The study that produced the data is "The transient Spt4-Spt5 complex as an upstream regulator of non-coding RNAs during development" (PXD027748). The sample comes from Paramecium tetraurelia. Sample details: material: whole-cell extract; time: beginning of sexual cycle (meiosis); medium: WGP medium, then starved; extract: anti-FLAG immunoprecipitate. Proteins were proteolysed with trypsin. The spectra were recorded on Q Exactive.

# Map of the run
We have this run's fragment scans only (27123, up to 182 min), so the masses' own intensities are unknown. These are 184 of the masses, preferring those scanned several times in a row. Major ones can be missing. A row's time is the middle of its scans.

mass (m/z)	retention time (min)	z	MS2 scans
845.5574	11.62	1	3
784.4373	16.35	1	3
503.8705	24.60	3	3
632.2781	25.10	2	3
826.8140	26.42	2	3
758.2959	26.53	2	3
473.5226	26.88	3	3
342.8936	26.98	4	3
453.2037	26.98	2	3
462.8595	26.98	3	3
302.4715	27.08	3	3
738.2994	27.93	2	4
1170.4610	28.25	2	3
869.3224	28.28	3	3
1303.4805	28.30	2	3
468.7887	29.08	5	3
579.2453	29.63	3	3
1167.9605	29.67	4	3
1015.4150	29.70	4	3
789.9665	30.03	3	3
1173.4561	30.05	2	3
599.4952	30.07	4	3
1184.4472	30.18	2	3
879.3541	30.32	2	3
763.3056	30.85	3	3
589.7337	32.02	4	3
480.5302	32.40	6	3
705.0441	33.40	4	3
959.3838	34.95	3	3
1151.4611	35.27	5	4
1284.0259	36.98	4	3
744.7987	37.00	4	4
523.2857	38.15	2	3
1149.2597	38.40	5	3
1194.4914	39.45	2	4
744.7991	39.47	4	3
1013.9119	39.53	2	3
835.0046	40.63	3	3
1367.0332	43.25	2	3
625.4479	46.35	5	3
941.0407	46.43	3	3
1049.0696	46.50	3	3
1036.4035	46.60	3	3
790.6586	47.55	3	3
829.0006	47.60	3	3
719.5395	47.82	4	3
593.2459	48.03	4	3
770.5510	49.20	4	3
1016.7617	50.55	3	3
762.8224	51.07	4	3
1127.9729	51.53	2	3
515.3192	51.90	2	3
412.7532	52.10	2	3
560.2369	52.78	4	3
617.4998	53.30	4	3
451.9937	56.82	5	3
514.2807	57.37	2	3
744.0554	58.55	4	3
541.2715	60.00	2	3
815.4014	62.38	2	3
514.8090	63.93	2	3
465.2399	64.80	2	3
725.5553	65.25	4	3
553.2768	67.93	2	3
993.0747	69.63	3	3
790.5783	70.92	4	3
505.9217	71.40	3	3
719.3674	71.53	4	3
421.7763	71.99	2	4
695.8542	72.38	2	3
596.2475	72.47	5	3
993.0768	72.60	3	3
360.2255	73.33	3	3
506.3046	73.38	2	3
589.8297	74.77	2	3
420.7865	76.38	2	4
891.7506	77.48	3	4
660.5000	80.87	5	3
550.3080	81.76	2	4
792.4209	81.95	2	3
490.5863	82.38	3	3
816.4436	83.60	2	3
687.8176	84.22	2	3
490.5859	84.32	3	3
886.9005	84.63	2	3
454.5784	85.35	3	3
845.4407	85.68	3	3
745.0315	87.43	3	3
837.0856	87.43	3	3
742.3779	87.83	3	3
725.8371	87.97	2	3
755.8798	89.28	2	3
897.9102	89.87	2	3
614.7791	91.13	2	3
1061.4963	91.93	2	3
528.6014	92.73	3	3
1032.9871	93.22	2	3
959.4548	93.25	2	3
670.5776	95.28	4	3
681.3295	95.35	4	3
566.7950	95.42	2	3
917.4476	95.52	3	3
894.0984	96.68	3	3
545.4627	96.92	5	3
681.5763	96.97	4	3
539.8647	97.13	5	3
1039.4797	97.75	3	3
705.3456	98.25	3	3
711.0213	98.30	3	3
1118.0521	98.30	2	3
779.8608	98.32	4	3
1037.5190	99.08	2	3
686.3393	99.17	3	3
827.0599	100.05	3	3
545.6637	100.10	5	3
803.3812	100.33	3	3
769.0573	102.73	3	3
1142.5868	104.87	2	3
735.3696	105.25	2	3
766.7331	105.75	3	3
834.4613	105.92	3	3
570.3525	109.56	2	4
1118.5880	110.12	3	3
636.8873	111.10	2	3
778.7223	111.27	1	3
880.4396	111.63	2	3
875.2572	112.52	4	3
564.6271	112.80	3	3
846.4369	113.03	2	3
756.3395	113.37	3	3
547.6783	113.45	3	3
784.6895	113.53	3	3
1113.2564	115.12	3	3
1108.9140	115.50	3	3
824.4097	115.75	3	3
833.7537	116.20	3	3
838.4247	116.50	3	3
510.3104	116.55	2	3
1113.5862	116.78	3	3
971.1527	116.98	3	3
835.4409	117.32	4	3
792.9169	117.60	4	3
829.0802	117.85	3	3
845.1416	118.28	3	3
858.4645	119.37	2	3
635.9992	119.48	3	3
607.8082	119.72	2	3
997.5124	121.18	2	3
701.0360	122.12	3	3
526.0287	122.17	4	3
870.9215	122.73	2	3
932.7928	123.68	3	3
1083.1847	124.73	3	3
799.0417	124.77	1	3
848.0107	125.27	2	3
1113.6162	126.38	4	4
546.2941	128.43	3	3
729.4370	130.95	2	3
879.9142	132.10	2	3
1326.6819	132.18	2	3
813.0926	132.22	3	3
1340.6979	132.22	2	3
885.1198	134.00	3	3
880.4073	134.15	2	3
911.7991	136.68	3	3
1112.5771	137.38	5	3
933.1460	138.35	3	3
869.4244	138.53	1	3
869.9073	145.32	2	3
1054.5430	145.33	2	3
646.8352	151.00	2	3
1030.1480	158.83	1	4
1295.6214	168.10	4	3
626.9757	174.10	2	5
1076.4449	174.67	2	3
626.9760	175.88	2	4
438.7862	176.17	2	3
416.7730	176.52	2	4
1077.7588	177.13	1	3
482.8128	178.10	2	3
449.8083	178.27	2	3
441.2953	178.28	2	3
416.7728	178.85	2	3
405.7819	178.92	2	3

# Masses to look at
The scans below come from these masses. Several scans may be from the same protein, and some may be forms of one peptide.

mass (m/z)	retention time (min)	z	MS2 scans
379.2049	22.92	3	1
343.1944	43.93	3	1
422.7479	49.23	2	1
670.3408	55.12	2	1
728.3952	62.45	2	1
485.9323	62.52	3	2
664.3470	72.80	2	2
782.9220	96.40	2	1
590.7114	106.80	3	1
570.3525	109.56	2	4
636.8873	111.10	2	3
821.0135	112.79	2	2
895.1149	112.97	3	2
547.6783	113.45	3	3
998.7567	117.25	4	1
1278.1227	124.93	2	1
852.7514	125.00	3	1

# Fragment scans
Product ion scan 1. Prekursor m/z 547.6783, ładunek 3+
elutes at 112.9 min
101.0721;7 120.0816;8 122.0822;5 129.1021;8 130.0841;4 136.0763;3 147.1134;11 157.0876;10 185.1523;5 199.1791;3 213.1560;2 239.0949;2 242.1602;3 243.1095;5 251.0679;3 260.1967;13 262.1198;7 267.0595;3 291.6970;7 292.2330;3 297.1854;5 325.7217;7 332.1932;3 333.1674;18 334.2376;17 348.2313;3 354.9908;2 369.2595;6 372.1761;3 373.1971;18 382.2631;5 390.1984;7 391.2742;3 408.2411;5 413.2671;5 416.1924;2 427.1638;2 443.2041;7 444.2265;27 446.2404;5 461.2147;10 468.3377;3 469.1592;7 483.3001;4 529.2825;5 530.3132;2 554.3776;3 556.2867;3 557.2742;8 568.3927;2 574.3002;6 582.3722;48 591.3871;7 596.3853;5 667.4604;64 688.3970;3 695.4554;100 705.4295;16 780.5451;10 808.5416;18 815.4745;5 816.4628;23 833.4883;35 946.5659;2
Fragment annotation:
ion	m/z
y1 +K	147.11
y2 +I	260.20
y5 +FAI	591.39
y6 +N	705.43
y7 +Q	833.49
y8 +I	946.57
b3 +VLR	369.26
b5 +VN	582.37
b6 +L	695.46
b6^2	348.23
b7 +I	808.54
y1-H2O	129.10
y1-NH3	130.08
y6-NH3	688.40
y7-NH3	816.46
a5	554.38
a6	667.46
a7	780.55
internal QN	243.11
internal NF	262.12
internal NFAI	446.24
internal QNFA	461.21
internal LRVN	483.30
immonium Q	101.07
immonium F	120.08
First choice: VLRVNLIQNFAIIK, almost certain
Source protein: KOW domain-containing protein (GSPATT00023145001, A0E3V5)

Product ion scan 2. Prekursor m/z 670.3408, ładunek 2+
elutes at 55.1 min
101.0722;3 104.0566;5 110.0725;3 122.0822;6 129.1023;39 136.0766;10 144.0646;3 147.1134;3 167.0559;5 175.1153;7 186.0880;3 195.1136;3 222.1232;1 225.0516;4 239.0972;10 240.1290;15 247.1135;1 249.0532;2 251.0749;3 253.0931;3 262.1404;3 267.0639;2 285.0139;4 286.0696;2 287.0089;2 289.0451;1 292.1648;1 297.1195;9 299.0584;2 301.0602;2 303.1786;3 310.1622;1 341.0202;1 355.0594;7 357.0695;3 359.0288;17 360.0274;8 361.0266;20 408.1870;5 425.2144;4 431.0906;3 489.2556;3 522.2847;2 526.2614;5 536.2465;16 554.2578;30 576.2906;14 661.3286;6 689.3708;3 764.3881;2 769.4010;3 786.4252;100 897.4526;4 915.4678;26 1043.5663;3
Fragment annotation:
ion	m/z
y2 +QR	303.18
y3 +W	489.26
y4 +S	576.29
y5 +I	689.37
y6 +P	786.43
y7 +E	915.47
y8 +K	1043.57
y8^2	522.28
b3 +(pyro)-QGQ	297.12
b4 +K	425.21
b5 +E	554.26
b7 +PI	764.39
y6-NH3	769.40
y7-H2O	897.45
b4-NH3	408.19
b5-H2O	536.25
a5	526.26
precursor-H2O^2	661.33
internal GQ	186.09
immonium Q	101.07
First choice: (pyro)-QGQKEPISWQR, almost certain
Source protein: KOW domain-containing protein (GSPATT00023145001, A0E3V5)

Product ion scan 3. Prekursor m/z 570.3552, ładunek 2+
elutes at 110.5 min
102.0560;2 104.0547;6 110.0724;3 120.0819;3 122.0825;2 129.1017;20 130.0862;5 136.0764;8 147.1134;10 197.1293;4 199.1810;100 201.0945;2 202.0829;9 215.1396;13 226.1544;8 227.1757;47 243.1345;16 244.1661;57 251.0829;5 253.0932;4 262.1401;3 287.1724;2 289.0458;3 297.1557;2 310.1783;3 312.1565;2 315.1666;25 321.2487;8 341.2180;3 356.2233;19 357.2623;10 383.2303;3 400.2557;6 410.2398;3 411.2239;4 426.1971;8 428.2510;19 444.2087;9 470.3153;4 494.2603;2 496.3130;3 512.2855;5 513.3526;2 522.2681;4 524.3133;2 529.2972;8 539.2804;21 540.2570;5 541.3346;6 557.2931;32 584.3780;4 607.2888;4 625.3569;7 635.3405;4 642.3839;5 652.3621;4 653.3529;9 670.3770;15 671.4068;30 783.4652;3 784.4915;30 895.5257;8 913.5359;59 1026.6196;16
Fragment annotation:
ion	m/z
y1 +K	147.11
y2 +P	244.17
y5 +NLL	584.38
y6 +S	671.41
y7 +I	784.49
y8 +E	913.54
y9 +L	1026.62
b2 +IL	227.18
b6	670.38
b7 +L	783.47
y1-H2O	129.10
y1-NH3	130.09
y2-H2O	226.15
y8-H2O	895.53
b6-H2O	652.36
b6-NH3	653.35
a2	199.18
a6	642.38
internal SN	202.08
internal LE-CO	215.14
internal LE	243.13
internal ISN-H2O	297.16
internal ISN	315.17
internal NLL	341.22
internal ISNL	428.25
internal EISN	444.21
immonium E	102.06
First choice: ILEISNLLPK, almost certain
Source protein: KOW domain-containing protein (GSPATT00023145001, A0E3V5)

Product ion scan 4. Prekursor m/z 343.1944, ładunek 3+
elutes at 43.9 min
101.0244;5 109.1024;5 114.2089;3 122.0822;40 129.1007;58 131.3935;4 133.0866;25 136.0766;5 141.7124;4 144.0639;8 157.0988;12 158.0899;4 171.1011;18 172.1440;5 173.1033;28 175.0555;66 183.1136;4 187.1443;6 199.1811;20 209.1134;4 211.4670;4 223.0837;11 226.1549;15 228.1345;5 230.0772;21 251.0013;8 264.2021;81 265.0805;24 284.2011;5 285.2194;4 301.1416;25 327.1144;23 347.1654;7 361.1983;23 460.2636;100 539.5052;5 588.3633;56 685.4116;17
Fragment annotation:
ion	m/z
y2 +WR	361.20
y3 +V	460.26
y4 +K	588.36
y5 +P	685.41
b2 +LN	228.13
y1-NH3	158.09
First choice: LNDPKVWR, almost certain
Source protein: KOW domain-containing protein (GSPATT00023145001, A0E3V5)

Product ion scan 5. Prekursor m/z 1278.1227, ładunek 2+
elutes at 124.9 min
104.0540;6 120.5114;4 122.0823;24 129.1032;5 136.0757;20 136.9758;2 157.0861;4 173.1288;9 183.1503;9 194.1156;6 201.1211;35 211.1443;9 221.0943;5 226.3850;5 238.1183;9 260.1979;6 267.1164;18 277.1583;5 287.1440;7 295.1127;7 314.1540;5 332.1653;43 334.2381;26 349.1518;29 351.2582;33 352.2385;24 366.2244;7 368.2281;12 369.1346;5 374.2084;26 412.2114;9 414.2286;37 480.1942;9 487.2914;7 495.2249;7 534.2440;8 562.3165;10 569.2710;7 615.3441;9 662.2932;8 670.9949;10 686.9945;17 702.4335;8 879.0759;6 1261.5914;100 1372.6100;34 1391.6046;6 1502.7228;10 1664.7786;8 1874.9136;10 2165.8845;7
Fragment annotation:
ion	m/z
y2 +IK	260.20
y6	702.43
y11	1261.59
y13 +IQ	1502.72
b2 +SI	201.12
b3 +M	332.17
b4 +Y	495.22
y1-H2O	129.10
y12-NH3	1372.61
b3-H2O	314.15
b5-H2O	534.24
b6-H2O	662.29
a2	173.13
internal PI	211.14
internal YGQ	349.15
internal PIY	374.21
internal PIYI	487.29
internal PIYIQ	615.34
immonium M	104.05
immonium Y	136.08
First choice: SIMYGQPIYIQPEDCDSLLEIK, highly likely
Source protein: KOW domain-containing protein (GSPATT00023145001, A0E3V5)

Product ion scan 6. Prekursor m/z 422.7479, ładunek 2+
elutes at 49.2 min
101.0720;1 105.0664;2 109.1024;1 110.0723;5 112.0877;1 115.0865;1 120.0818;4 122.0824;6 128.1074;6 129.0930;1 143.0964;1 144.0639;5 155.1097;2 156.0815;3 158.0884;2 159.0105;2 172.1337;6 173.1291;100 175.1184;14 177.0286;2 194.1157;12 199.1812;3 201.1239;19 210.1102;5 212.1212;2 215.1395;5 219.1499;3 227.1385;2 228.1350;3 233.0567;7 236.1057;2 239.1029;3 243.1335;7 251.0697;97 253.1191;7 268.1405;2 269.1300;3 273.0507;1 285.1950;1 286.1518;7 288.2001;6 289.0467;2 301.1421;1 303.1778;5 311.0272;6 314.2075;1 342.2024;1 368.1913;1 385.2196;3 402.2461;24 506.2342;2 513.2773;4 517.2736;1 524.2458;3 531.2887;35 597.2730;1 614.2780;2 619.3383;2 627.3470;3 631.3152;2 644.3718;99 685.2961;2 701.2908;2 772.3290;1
Fragment annotation:
ion	m/z
y1 +R	175.12
y2 +Q	303.18
y3 +V	402.25
y4 +E	531.29
y5 +L	644.37
b2 +SI	201.12
b3 +L	314.21
y2-NH3	286.15
y3-NH3	385.22
y4-H2O	513.28
y5-NH3	627.35
a2	173.13
internal LE-CO	215.14
internal VQ	228.14
internal LE	243.13
internal LEV	342.20
immonium Q	101.07
immonium R-NH3	112.09
First choice: SILEVQR, almost certain
Source protein: KOW domain-containing protein (GSPATT00023145001, A0E3V5)

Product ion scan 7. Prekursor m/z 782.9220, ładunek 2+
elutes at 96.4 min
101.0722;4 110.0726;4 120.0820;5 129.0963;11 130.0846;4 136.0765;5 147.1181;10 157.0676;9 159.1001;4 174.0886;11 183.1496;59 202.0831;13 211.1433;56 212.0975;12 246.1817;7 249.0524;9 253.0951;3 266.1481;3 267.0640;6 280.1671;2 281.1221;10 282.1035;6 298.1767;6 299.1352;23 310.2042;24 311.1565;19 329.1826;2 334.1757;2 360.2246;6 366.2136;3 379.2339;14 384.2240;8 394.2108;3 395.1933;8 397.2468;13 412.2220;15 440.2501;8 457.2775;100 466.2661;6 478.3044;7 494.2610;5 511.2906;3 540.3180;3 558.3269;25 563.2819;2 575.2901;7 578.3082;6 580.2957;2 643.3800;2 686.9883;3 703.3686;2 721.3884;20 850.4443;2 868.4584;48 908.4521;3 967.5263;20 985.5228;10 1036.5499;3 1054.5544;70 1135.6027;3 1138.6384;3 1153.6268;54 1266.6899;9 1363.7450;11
Fragment annotation:
ion	m/z
y2 +VK	246.18
y3 +N	360.22
y4 +P	457.28
y5 +T	558.33
y6 +Y	721.39
y7 +F	868.46
y8 +V	967.53
y9 +S	1054.55
y10 +V	1153.63
b2 +NS	202.08
b3 +P	299.14
b4 +I	412.22
b5 +V	511.29
y1-NH3	130.08
y4-NH3	440.25
y5-H2O	540.32
y7-H2O	850.44
y9-H2O	1036.55
b3-H2O	281.12
b4-H2O	394.21
b4-NH3	395.19
b5-NH3	494.26
a2	174.09
a4	384.22
internal PI-CO	183.15
internal PI	211.14
internal SPI-H2O	280.17
internal SPI	298.18
internal SVF	334.18
internal SPIV	397.25
internal PIVSVF	643.38
immonium F	120.08
immonium Y	136.08
First choice: NSPIVSVFYTPNVK, almost certain
Source protein: KOW domain-containing protein (GSPATT00023145001, A0E3V5)

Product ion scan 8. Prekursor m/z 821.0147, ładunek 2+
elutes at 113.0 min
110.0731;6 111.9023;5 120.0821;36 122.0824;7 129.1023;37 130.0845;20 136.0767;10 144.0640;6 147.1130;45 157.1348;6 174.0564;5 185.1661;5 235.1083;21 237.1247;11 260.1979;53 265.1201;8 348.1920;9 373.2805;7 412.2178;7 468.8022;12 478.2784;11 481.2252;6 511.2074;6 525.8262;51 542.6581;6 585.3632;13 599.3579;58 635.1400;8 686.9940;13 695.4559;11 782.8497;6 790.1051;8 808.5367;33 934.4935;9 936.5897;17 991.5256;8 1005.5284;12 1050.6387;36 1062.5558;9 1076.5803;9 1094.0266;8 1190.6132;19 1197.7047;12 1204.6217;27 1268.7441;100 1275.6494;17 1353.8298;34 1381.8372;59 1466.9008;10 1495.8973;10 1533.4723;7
Same neutral mass as scan 1, in a different charge state and at about the same time. The peaks in common include that scan's b6, b7, y1 and y2.
Fragment annotation:
ion	m/z
y1 +K	147.11
y2 +I	260.20
y3 +I	373.28
b6	695.46
b7 +I	808.54
b8 +Q	936.59
b8^2	468.80
b9 +N	1050.64
b9^2	525.83
b10 +F	1197.70
b10^2	599.36
b11 +A	1268.74
b12 +I	1381.84
y1-H2O	129.10
y1-NH3	130.08
a2	185.17
a12	1353.83
immonium F	120.08
First choice: VLRVNLIQNFAIIK, almost certain
Source protein: KOW domain-containing protein (GSPATT00023145001, A0E3V5)

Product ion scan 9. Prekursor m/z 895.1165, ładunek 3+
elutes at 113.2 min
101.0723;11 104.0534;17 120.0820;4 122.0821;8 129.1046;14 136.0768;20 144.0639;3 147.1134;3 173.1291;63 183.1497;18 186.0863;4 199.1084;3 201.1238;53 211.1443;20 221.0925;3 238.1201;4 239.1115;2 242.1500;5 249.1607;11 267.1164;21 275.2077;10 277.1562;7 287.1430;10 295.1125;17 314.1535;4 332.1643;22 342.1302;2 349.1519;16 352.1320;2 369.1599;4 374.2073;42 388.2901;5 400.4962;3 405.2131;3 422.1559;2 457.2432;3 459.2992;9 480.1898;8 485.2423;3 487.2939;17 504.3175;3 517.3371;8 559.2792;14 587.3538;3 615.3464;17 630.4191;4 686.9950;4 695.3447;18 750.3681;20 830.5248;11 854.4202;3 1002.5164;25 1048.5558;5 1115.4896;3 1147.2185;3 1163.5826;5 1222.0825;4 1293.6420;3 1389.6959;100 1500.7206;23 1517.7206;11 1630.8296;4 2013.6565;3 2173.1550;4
Against scan 5, the neutral mass is about 128.10 Da heavier. Shared peaks include that scan's b2 and b3. Moved by the same mass: that scan's y2 to 388.29 (y3 here), y6 to 830.52 (y7 here), y11 to 1389.70 (y12 here), y13 to 1630.83 (y14 here).
Fragment annotation:
ion	m/z
y1 +K	147.11
y2 +K	275.21
y3 +I	388.29
y4 +E	517.34
y5 +L	630.42
y7 +SL	830.52
y9 +CD	1048.56
y10 +D	1163.58
y12 +PE	1389.70
y12^2	695.34
y14 +IQ	1630.83
y17^2 +PIY	1002.52
b2 +SI	201.12
b3 +M	332.16
y13-NH3	1500.72
y13-H2O^2	750.37
b3-H2O	314.15
a2	173.13
internal PI-CO	183.15
internal GQ	186.09
internal PI	211.14
internal YG	221.09
internal IQ	242.15
internal IY-CO	249.16
internal MY-CO	267.12
internal IY	277.16
internal MY	295.11
internal PED	342.13
internal YGQ	349.15
internal MYG	352.13
internal PIY	374.21
internal YIQ	405.21
internal MYGQ	480.19
internal PIYI	487.29
internal PIYIQ	615.35
immonium Q	101.07
immonium M	104.05
immonium Y	136.08
First choice: SIMYGQPIYIQPEDCDSLLEIKK, almost certain
Source protein: KOW domain-containing protein (GSPATT00023145001, A0E3V5)

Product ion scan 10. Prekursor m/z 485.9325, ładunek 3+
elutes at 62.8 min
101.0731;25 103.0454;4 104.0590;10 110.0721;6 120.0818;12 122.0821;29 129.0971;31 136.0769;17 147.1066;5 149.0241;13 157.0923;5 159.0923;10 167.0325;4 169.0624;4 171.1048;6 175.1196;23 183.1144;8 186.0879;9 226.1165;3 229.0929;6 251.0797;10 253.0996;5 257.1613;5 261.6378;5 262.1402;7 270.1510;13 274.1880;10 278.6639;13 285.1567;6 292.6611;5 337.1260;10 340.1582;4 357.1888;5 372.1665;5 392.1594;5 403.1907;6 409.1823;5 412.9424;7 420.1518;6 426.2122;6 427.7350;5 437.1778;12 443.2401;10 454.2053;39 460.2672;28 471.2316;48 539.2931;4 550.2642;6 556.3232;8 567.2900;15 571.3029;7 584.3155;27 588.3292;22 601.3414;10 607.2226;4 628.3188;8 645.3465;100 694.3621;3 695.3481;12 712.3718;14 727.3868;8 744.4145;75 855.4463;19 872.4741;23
Fragment annotation:
ion	m/z
y1 +R	175.12
y2 +V	274.19
y3 +W	460.27
y4 +Q	588.33
y5 +G	645.35
y6 +V	744.41
y7 +Q	872.47
b3 +KNN	357.19
b4 +N	471.23
b5 +I	584.32
b5^2	292.66
b6 +Q	712.37
y2-NH3	257.16
y3-NH3	443.24
y4-NH3	571.30
y5-NH3	628.32
y6-NH3	727.39
y7-NH3	855.45
b2-NH3	226.12
b3-NH3	340.16
b4-NH3	454.21
b5-NH3	567.29
b6-H2O	694.36
b6-NH3	695.35
a5	556.32
internal GQ	186.09
internal NN	229.09
internal QVG	285.16
internal GQW	372.17
immonium W	159.09
First choice: KNNNIQVGQWVR, almost certain
Source protein: KOW domain-containing protein (GSPATT00023145001, A0E3V5)

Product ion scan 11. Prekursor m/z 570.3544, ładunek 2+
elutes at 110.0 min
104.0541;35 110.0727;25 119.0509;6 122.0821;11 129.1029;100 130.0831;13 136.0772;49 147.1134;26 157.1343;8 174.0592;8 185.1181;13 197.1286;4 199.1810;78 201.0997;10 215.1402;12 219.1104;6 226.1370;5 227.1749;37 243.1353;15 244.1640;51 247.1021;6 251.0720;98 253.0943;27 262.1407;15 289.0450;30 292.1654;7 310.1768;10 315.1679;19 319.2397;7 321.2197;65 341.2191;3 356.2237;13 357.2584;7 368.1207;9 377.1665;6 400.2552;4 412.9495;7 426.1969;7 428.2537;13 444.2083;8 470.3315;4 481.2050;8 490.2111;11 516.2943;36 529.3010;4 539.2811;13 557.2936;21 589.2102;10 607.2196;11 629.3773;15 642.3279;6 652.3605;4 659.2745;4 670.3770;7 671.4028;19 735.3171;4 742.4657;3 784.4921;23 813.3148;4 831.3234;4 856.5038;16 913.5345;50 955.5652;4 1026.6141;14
Same precursor as scan 3. Shared peaks include scan 3's b2, b6, y1, y2, y6, y7, y8 and y9.
Fragment annotation:
ion	m/z
y1 +K	147.11
y2 +P	244.16
y4 +LL	470.33
y6 +SN	671.40
y7 +I	784.49
y8 +E	913.53
y9 +L	1026.61
b2 +IL	227.17
b3 +E	356.22
b6 +ISN	670.38
y1-H2O	129.10
b6-H2O	652.36
a2	199.18
internal ISN	315.17
internal NLL	341.22
internal EISN	444.21
First choice: ILEISNLLPK, almost certain
Source protein: KOW domain-containing protein (GSPATT00023145001, A0E3V5)

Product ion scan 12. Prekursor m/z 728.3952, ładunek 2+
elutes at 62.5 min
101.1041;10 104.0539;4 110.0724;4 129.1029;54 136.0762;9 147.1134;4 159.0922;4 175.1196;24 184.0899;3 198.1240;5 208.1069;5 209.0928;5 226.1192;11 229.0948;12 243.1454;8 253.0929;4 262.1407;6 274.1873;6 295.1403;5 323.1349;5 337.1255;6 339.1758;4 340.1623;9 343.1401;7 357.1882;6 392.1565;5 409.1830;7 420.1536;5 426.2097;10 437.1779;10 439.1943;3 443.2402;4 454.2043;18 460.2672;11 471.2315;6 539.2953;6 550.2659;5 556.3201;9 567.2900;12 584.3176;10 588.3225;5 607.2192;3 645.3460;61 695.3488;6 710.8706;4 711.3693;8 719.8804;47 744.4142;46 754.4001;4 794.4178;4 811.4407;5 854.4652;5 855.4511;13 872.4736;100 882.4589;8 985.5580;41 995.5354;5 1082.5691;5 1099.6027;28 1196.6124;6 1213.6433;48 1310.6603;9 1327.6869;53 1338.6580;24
Same neutral mass as scan 10, at another charge and at about the same time. Recurring here: scan 10's b5, y1, y2, y3, y4, y5, y6 and y7.
Fragment annotation:
ion	m/z
y1 +R	175.12
y2 +V	274.19
y3 +W	460.27
y4 +Q	588.32
y5 +G	645.35
y6 +V	744.41
y7 +Q	872.47
y8 +I	985.56
y9 +N	1099.60
y10 +N	1213.64
y11 +N	1327.69
b2 +KN	243.15
b3 +N	357.19
b4 +N	471.23
b5 +I	584.32
b7 +QV	811.44
y3-NH3	443.24
y7-NH3	855.45
y9-NH3	1082.57
y10-NH3	1196.61
y11-NH3	1310.66
b2-NH3	226.12
b3-H2O	339.18
b3-NH3	340.16
b4-NH3	454.20
b5-NH3	567.29
b6-NH3	695.35
b7-NH3	794.42
a5	556.32
precursor-NH3^2	719.88
internal NN	229.09
immonium W	159.09
First choice: KNNNIQVGQWVR, almost certain
Source protein: KOW domain-containing protein (GSPATT00023145001, A0E3V5)

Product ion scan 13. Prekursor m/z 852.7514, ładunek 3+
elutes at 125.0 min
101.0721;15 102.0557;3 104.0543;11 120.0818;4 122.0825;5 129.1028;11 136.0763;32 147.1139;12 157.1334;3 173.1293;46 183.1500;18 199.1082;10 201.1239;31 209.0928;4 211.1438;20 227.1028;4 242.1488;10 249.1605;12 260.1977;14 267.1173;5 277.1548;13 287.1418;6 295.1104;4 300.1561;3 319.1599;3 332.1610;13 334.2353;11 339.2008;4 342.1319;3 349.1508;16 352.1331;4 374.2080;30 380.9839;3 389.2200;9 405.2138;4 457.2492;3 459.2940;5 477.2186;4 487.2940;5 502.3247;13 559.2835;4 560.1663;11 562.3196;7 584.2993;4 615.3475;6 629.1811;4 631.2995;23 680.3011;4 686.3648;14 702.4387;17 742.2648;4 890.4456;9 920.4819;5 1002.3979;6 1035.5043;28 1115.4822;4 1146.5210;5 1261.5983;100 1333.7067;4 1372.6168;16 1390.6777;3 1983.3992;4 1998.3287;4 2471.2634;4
Fragment annotation:
ion	m/z
y1 +K	147.11
y2 +I	260.20
y4 +LE	502.32
y6 +SL	702.44
y8 +CD	920.48
y9 +D	1035.50
y11 +PE	1261.60
y11^2	631.30
b2 +SI	201.12
b3 +M	332.16
b6 +YGQ	680.30
b8 +PI	890.45
y1-H2O	129.10
y10-H2O	1146.52
y12-NH3	1372.62
b4-H2O	477.22
a2	173.13
internal PI-CO	183.15
internal PE-CO	199.11
internal PE-H2O	209.09
internal PI	211.14
internal PE	227.10
internal IQ	242.15
internal IY-CO	249.16
internal MY-CO	267.12
internal IY	277.15
internal MY	295.11
internal QPI	339.20
internal PED	342.13
internal YGQ	349.15
internal MYG	352.13
internal PIY	374.21
internal YIQ	405.21
internal PIYI	487.29
internal PEDCD	560.17
internal PIYIQ	615.35
immonium Q	101.07
immonium E	102.06
immonium M	104.05
immonium Y	136.08
First choice: SIMYGQPIYIQPEDCDSLLEIK selected as M+1, almost certain
Source protein: KOW domain-containing protein (GSPATT00023145001, A0E3V5)

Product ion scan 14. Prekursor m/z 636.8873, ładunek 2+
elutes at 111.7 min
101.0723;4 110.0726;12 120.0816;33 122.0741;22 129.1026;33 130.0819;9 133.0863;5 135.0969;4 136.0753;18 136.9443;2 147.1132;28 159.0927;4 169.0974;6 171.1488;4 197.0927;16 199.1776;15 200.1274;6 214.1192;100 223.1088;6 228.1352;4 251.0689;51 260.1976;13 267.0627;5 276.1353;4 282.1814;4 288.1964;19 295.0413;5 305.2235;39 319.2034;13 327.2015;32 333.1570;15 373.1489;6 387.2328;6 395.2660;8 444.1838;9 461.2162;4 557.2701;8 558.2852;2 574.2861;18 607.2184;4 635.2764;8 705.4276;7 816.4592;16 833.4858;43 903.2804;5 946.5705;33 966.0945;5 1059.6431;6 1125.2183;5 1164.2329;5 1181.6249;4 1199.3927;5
Against scan 1, the neutral mass is about 368.25 Da lighter. Recurring here: that scan's y1, y2, y6, y7 and y8. Shifted by that mass: scan 1's b5 to 214.12 (b2 here), b6 to 327.20 (b3 here).
Fragment annotation:
ion	m/z
y1 +K	147.11
y2 +I	260.20
y6	705.43
y7 +Q	833.49
y8 +I	946.57
y9 +L	1059.64
b2 +VN	214.12
b3 +L	327.20
y1-H2O	129.10
y7-NH3	816.46
b2-NH3	197.09
internal NL	228.14
internal NFA	333.16
internal QNFA	461.22
immonium Q	101.07
immonium F	120.08
First choice: VNLIQNFAIIK, almost certain
Source protein: KOW domain-containing protein (GSPATT00023145001, A0E3V5)

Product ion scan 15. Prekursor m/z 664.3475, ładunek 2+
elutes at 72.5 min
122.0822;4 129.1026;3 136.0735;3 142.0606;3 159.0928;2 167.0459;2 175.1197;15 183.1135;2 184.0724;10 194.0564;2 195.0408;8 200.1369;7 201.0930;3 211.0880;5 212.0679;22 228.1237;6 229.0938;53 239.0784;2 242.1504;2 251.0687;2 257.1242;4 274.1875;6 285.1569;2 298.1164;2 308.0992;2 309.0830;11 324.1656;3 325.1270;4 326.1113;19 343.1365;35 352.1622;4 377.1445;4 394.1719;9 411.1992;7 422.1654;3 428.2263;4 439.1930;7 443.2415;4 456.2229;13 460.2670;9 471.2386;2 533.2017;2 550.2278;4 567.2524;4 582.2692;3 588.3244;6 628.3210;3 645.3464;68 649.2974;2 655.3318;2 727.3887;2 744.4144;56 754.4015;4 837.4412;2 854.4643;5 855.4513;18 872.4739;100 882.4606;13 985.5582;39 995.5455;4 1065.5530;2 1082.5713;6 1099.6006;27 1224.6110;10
Relative to scan 10, this peptide measures about 128.10 Da lighter. The peaks in common include that scan's y1, y2, y3, y4, y5, y6 and y7. Shifted by that mass: scan 10's b3 to 229.09 (b2 here), b4 to 343.14 (b3 here), b5 to 456.22 (b4 here).
Fragment annotation:
ion	m/z
y1 +R	175.12
y2 +V	274.19
y3 +W	460.27
y4 +Q	588.32
y5 +G	645.35
y6 +V	744.41
y7 +Q	872.47
y8 +I	985.56
y9 +N	1099.60
b2 +NN	229.09
b3 +N	343.14
b4 +I	456.22
y3-NH3	443.24
y5-NH3	628.32
y6-NH3	727.39
y7-NH3	855.45
y7-NH3^2	428.23
y9-NH3	1082.57
b2-NH3	212.07
b3-H2O	325.13
b3-NH3	326.11
b4-NH3	439.19
b5-NH3	567.25
internal IQ	242.15
internal QVG	285.16
internal VGQW	471.24
immonium W	159.09
First choice: NNNIQVGQWVR, almost certain
Source protein: KOW domain-containing protein (GSPATT00023145001, A0E3V5)

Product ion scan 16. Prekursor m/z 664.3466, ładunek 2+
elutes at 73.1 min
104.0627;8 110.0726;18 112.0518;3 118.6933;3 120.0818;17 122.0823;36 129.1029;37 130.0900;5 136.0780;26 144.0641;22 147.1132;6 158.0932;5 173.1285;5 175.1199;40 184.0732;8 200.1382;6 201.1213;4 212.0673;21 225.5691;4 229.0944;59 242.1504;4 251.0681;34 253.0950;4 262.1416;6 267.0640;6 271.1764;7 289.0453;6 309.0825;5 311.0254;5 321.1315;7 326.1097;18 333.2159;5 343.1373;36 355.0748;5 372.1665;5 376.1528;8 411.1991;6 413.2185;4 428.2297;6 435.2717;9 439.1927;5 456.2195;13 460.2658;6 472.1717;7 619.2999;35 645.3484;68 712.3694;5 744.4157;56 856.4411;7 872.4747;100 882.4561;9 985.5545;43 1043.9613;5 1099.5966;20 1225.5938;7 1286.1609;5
Same precursor as scan 15. Recurring here: scan 15's b4, y1, y3, y5, y6, y7, y8 and y9.
Fragment annotation:
ion	m/z
y1 +R	175.12
y3 +WV	460.27
y5 +GQ	645.35
y6 +V	744.42
y7 +Q	872.47
y8 +I	985.55
y9 +N	1099.60
b2 +NN	229.09
b3 +N	343.14
b4 +I	456.22
y1-NH3	158.09
y7-NH3^2	428.23
b2-NH3	212.07
b3-NH3	326.11
b4-NH3	439.19
internal IQ	242.15
internal GQW	372.17
First choice: NNNIQVGQWVR, almost certain
Source protein: KOW domain-containing protein (GSPATT00023145001, A0E3V5)

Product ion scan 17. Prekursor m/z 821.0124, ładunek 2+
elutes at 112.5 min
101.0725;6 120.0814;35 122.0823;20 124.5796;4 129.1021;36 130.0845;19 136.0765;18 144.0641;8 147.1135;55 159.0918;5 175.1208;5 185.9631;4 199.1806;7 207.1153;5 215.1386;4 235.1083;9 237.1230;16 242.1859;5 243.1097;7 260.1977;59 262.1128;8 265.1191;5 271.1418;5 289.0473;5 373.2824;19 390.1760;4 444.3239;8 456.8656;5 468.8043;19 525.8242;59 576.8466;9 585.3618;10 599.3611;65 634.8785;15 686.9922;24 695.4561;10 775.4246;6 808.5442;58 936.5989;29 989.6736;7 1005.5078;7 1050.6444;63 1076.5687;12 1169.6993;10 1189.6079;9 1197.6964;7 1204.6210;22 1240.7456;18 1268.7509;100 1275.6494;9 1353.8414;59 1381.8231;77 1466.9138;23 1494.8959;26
The same neutral mass as scan 1, at another charge and at about the same time. Recurring here: that scan's b6, b7, y1 and y2.
Fragment annotation:
ion	m/z
y1 +K	147.11
y2 +I	260.20
y3 +I	373.28
y4 +A	444.32
b6	695.46
b7 +I	808.54
b8 +Q	936.60
b8^2	468.80
b9 +N	1050.64
b9^2	525.82
b10 +F	1197.70
b10^2	599.36
b11 +A	1268.75
b11^2	634.88
b12 +I	1381.82
y1-H2O	129.10
y1-NH3	130.08
y2-H2O	242.19
a12	1353.84
internal QN	243.11
internal QNF	390.18
immonium Q	101.07
immonium F	120.08
First choice: VLRVNLIQNFAIIK, almost certain
Source protein: KOW domain-containing protein (GSPATT00023145001, A0E3V5)

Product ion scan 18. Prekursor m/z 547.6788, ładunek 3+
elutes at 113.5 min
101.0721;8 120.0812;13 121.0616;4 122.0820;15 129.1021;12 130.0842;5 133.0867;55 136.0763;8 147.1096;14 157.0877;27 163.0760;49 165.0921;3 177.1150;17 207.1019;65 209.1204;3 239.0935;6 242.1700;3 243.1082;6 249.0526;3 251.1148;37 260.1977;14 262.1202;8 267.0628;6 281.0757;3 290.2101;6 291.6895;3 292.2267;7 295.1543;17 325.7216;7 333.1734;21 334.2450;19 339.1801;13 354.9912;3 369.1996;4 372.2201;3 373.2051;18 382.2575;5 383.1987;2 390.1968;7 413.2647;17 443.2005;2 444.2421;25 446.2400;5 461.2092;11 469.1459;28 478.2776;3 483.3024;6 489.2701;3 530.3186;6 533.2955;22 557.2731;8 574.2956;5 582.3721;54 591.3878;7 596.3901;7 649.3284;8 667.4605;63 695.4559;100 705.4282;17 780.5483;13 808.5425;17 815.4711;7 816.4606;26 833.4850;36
The same neutral mass as scan 8, in a different charge state and at about the same time. Shared peaks include that scan's b6, b7 and y2.
Fragment annotation:
ion	m/z
y2 +IK	260.20
y5 +FAI	591.39
y6 +N	705.43
y7 +Q	833.49
b5	582.37
b5^2	291.69
b6 +L	695.46
b7 +I	808.54
y1-H2O	129.10
y1-NH3	130.08
y7-NH3	816.46
a6	667.46
a7	780.55
internal NFAI	446.24
internal LRVN	483.30
immonium Q	101.07
immonium F	120.08
First choice: VLRVNLIQNFAIIK, highly likely
Source protein: KOW domain-containing protein (GSPATT00023145001, A0E3V5)

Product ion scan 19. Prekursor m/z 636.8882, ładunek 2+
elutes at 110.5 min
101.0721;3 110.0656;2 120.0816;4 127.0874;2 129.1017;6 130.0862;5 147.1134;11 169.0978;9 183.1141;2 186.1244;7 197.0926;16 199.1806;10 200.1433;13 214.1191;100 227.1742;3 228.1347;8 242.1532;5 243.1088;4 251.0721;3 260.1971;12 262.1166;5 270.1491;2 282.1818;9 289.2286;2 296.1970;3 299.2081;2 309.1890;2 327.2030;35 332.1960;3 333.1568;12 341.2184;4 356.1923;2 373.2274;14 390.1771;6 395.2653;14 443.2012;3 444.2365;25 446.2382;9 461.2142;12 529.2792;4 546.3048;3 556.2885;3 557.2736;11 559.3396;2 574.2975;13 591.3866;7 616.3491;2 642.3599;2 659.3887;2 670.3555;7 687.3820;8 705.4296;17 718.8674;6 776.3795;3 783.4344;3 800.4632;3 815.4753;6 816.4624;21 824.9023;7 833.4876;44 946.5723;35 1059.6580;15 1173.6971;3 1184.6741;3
The same precursor as scan 14. Recurring here: scan 14's b2, b3, y1, y2, y6, y7, y8 and y9.
Fragment annotation:
ion	m/z
y1 +K	147.11
y2 +I	260.20
y5 +FAI	591.39
y5^2	296.20
y6 +N	705.43
y7 +Q	833.49
y8 +I	946.57
y9 +L	1059.66
y10 +N	1173.70
b2 +VN	214.12
b3 +L	327.20
y1-H2O	129.10
y1-NH3	130.09
y7-NH3	816.46
b2-NH3	197.09
b3-H2O	309.19
a2	186.12
a3	299.21
internal LI-CO	199.18
internal LI	227.17
internal NL	228.13
internal QN	243.11
internal NF	262.12
internal FAI	332.20
internal NFA	333.16
internal NLI	341.22
internal IQN	356.19
internal QNF	390.18
internal NFAI	446.24
internal QNFA	461.21
immonium Q	101.07
immonium F	120.08
First choice: VNLIQNFAIIK, almost certain
Source protein: KOW domain-containing protein (GSPATT00023145001, A0E3V5)

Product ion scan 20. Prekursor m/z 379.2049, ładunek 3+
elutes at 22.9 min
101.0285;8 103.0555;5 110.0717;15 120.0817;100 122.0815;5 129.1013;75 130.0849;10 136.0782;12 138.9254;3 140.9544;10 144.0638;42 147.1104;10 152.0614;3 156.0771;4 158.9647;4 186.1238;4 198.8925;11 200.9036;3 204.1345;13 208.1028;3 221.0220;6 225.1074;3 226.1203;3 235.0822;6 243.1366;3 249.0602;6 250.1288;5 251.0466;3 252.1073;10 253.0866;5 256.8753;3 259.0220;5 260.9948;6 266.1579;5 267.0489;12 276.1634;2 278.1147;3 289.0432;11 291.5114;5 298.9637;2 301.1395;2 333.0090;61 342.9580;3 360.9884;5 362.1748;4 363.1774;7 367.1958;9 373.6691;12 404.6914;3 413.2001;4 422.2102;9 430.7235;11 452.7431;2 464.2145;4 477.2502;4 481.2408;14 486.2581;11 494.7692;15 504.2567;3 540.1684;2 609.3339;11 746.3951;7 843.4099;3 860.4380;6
Fragment annotation:
ion	m/z
y1 +K	147.11
y2 +G	204.13
y3 +Y	367.20
y4 +N	481.24
y5 +K	609.33
y6 +H	746.40
y7 +N	860.44
y7^2	430.72
y8^2 +K	494.77
y1-H2O	129.10
y1-NH3	130.08
y2-H2O	186.12
y4-NH3	464.21
y7-NH3	843.41
y7-NH3^2	422.21
y8-NH3^2	486.26
immonium H	110.07
immonium F	120.08
immonium Y	136.08
First choice: FKNHKNYGK, almost certain
Source protein: KOW domain-containing protein (GSPATT00023145001, A0E3V5)

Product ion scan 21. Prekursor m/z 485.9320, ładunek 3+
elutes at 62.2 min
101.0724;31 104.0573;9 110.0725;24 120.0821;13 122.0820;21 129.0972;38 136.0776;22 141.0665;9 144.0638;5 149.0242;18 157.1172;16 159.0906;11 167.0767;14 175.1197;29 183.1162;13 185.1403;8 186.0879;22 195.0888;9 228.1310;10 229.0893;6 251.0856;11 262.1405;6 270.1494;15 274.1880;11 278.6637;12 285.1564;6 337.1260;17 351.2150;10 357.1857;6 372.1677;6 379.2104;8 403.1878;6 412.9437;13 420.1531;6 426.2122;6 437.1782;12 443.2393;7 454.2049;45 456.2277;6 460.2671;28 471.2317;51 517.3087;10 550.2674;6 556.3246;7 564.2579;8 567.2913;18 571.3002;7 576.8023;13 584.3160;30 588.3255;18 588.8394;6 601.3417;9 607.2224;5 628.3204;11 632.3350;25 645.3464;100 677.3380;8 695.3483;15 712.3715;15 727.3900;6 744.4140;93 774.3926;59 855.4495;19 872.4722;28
The same precursor as scan 10. The peaks in common include that scan's b6, y1, y2, y3, y4, y5, y6 and y7.
Fragment annotation:
ion	m/z
y1 +R	175.12
y2 +V	274.19
y3 +W	460.27
y4 +Q	588.33
y5 +G	645.35
y6 +V	744.41
y7 +Q	872.47
b3 +KNN	357.19
b4 +N	471.23
b5 +I	584.32
b6 +Q	712.37
y3-NH3	443.24
y4-NH3	571.30
y5-NH3	628.32
y6-NH3	727.39
y7-NH3	855.45
b4-NH3	454.20
b5-NH3	567.29
b6-NH3	695.35
b11-H2O^2	632.34
a5	556.32
internal GQ	186.09
internal QVG	285.16
internal GQW	372.17
immonium Q	101.07
immonium W	159.09
First choice: KNNNIQVGQWVR, almost certain
Source protein: KOW domain-containing protein (GSPATT00023145001, A0E3V5)

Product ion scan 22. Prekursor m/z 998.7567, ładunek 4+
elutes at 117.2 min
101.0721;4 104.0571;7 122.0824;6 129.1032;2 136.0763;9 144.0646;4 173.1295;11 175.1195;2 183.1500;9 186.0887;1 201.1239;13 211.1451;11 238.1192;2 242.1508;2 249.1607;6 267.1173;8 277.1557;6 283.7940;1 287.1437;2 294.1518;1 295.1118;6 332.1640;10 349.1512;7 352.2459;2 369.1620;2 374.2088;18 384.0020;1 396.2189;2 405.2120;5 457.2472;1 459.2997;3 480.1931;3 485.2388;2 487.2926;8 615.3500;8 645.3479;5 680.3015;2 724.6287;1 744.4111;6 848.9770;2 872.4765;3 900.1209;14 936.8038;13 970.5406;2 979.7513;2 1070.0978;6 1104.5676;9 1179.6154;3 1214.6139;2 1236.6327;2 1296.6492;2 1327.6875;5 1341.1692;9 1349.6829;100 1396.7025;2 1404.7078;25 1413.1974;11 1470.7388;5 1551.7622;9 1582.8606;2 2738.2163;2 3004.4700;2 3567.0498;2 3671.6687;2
Against scan 9, this peptide measures about 1308.67 Da heavier. Shared peaks include that scan's b2 and b3. Moved by the same mass, divided by the ion's charge: scan 9's y12^2 to 1349.68 (y23^2 here).
Fragment annotation:
ion	m/z
y1 +R	175.12
y5	645.35
y6 +V	744.41
y7 +Q	872.48
y11	1327.69
y14^2 +IKK	848.98
y18^2	1070.10
y21^2 +DCD	1236.63
y23^2 +PE	1349.68
y23^3	900.12
y26^2 +YIQ	1551.76
b2 +SI	201.12
b3 +M	332.16
b6 +YGQ	680.30
y23-NH3^2	1341.17
y24-H2O^2	1404.71
a2	173.13
internal PI-CO	183.15
internal GQ	186.09
internal PI	211.15
internal IQ	242.15
internal IY-CO	249.16
internal MY-CO	267.12
internal IY	277.16
internal MY	295.11
internal YGQ	349.15
internal PIY	374.21
internal YIQ	405.21
internal MYGQ	480.19
internal PIYI	487.29
internal PIYIQ	615.35
immonium Q	101.07
immonium Y	136.08
First choice: SIMYGQPIYIQPEDCDSLLEIKKNNNIQVGQWVR, highly likely
Source protein: KOW domain-containing protein (GSPATT00023145001, A0E3V5)

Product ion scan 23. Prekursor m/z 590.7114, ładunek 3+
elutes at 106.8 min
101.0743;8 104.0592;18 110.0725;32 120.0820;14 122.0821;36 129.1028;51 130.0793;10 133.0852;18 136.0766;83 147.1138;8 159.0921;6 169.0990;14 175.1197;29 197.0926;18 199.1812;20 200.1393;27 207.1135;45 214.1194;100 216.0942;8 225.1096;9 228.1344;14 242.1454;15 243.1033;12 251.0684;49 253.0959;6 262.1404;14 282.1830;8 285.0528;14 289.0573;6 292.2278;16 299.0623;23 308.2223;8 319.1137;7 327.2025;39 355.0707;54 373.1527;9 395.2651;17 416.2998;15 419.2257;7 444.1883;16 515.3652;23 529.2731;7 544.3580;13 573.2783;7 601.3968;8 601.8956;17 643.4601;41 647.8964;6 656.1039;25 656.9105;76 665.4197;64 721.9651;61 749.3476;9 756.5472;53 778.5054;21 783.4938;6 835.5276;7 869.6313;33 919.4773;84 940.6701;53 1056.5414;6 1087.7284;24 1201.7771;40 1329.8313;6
Fragment annotation:
ion	m/z
y1 +R	175.12
y3 +IK	416.30
y4 +V	515.37
y5 +K	643.46
y6 +I	756.55
y7 +I	869.63
y8 +A	940.67
y9 +F	1087.73
y10 +N	1201.78
y10^2	601.40
y11 +Q	1329.83
y11^2	665.42
y12^2 +I	721.97
y13^2 +L	778.51
y14^2 +N	835.53
b2 +VN	214.12
b3 +L	327.20
y3-NH3^2	200.14
y11-NH3^2	656.91
b2-NH3	197.09
internal NL	228.13
immonium F	120.08
y10^2 isotope	601.90
First choice: VNLIQNFAIIKVIKR selected as M+1, almost certain
Source protein: KOW domain-containing protein (GSPATT00023145001, A0E3V5)

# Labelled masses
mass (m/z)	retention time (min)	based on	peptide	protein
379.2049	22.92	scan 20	FKNHKNYGK	KOW domain-containing protein (A0E3V5)
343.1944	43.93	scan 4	LNDPKVWR	KOW domain-containing protein (A0E3V5)
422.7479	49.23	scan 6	SILEVQR	KOW domain-containing protein (A0E3V5)
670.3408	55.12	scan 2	(pyro)-QGQKEPISWQR	KOW domain-containing protein (A0E3V5)
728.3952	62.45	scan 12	KNNNIQVGQWVR	KOW domain-containing protein (A0E3V5)
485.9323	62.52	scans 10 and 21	KNNNIQVGQWVR	KOW domain-containing protein (A0E3V5)
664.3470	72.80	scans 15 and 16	NNNIQVGQWVR	KOW domain-containing protein (A0E3V5)
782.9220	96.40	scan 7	NSPIVSVFYTPNVK	KOW domain-containing protein (A0E3V5)
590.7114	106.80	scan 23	VNLIQNFAIIKVIKR selected as M+1	KOW domain-containing protein (A0E3V5)
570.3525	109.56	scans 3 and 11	ILEISNLLPK	KOW domain-containing protein (A0E3V5)
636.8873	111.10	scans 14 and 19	VNLIQNFAIIK	KOW domain-containing protein (A0E3V5)
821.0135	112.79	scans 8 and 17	VLRVNLIQNFAIIK	KOW domain-containing protein (A0E3V5)
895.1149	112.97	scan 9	SIMYGQPIYIQPEDCDSLLEIKK	KOW domain-containing protein (A0E3V5)
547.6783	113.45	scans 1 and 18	VLRVNLIQNFAIIK	KOW domain-containing protein (A0E3V5)
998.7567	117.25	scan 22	SIMYGQPIYIQPEDCDSLLEIKKNNNIQVGQWVR	KOW domain-containing protein (A0E3V5)
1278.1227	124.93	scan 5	SIMYGQPIYIQPEDCDSLLEIK	KOW domain-containing protein (A0E3V5)
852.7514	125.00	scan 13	SIMYGQPIYIQPEDCDSLLEIK selected as M+1	KOW domain-containing protein (A0E3V5)

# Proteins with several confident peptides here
- Scans 1, 2, 3, 4, 5, 6, 7, 8, 9, 10, 11, 12, 13, 14, 15, 16, 17, 18, 19, 20, 21, 22 and 23: 14 peptides of KOW domain-containing protein (GSPATT00023145001, A0E3V5). These scans cover residues 102-109, 115-145, 164-206, 211-228 and 231-241 of its 604 residues.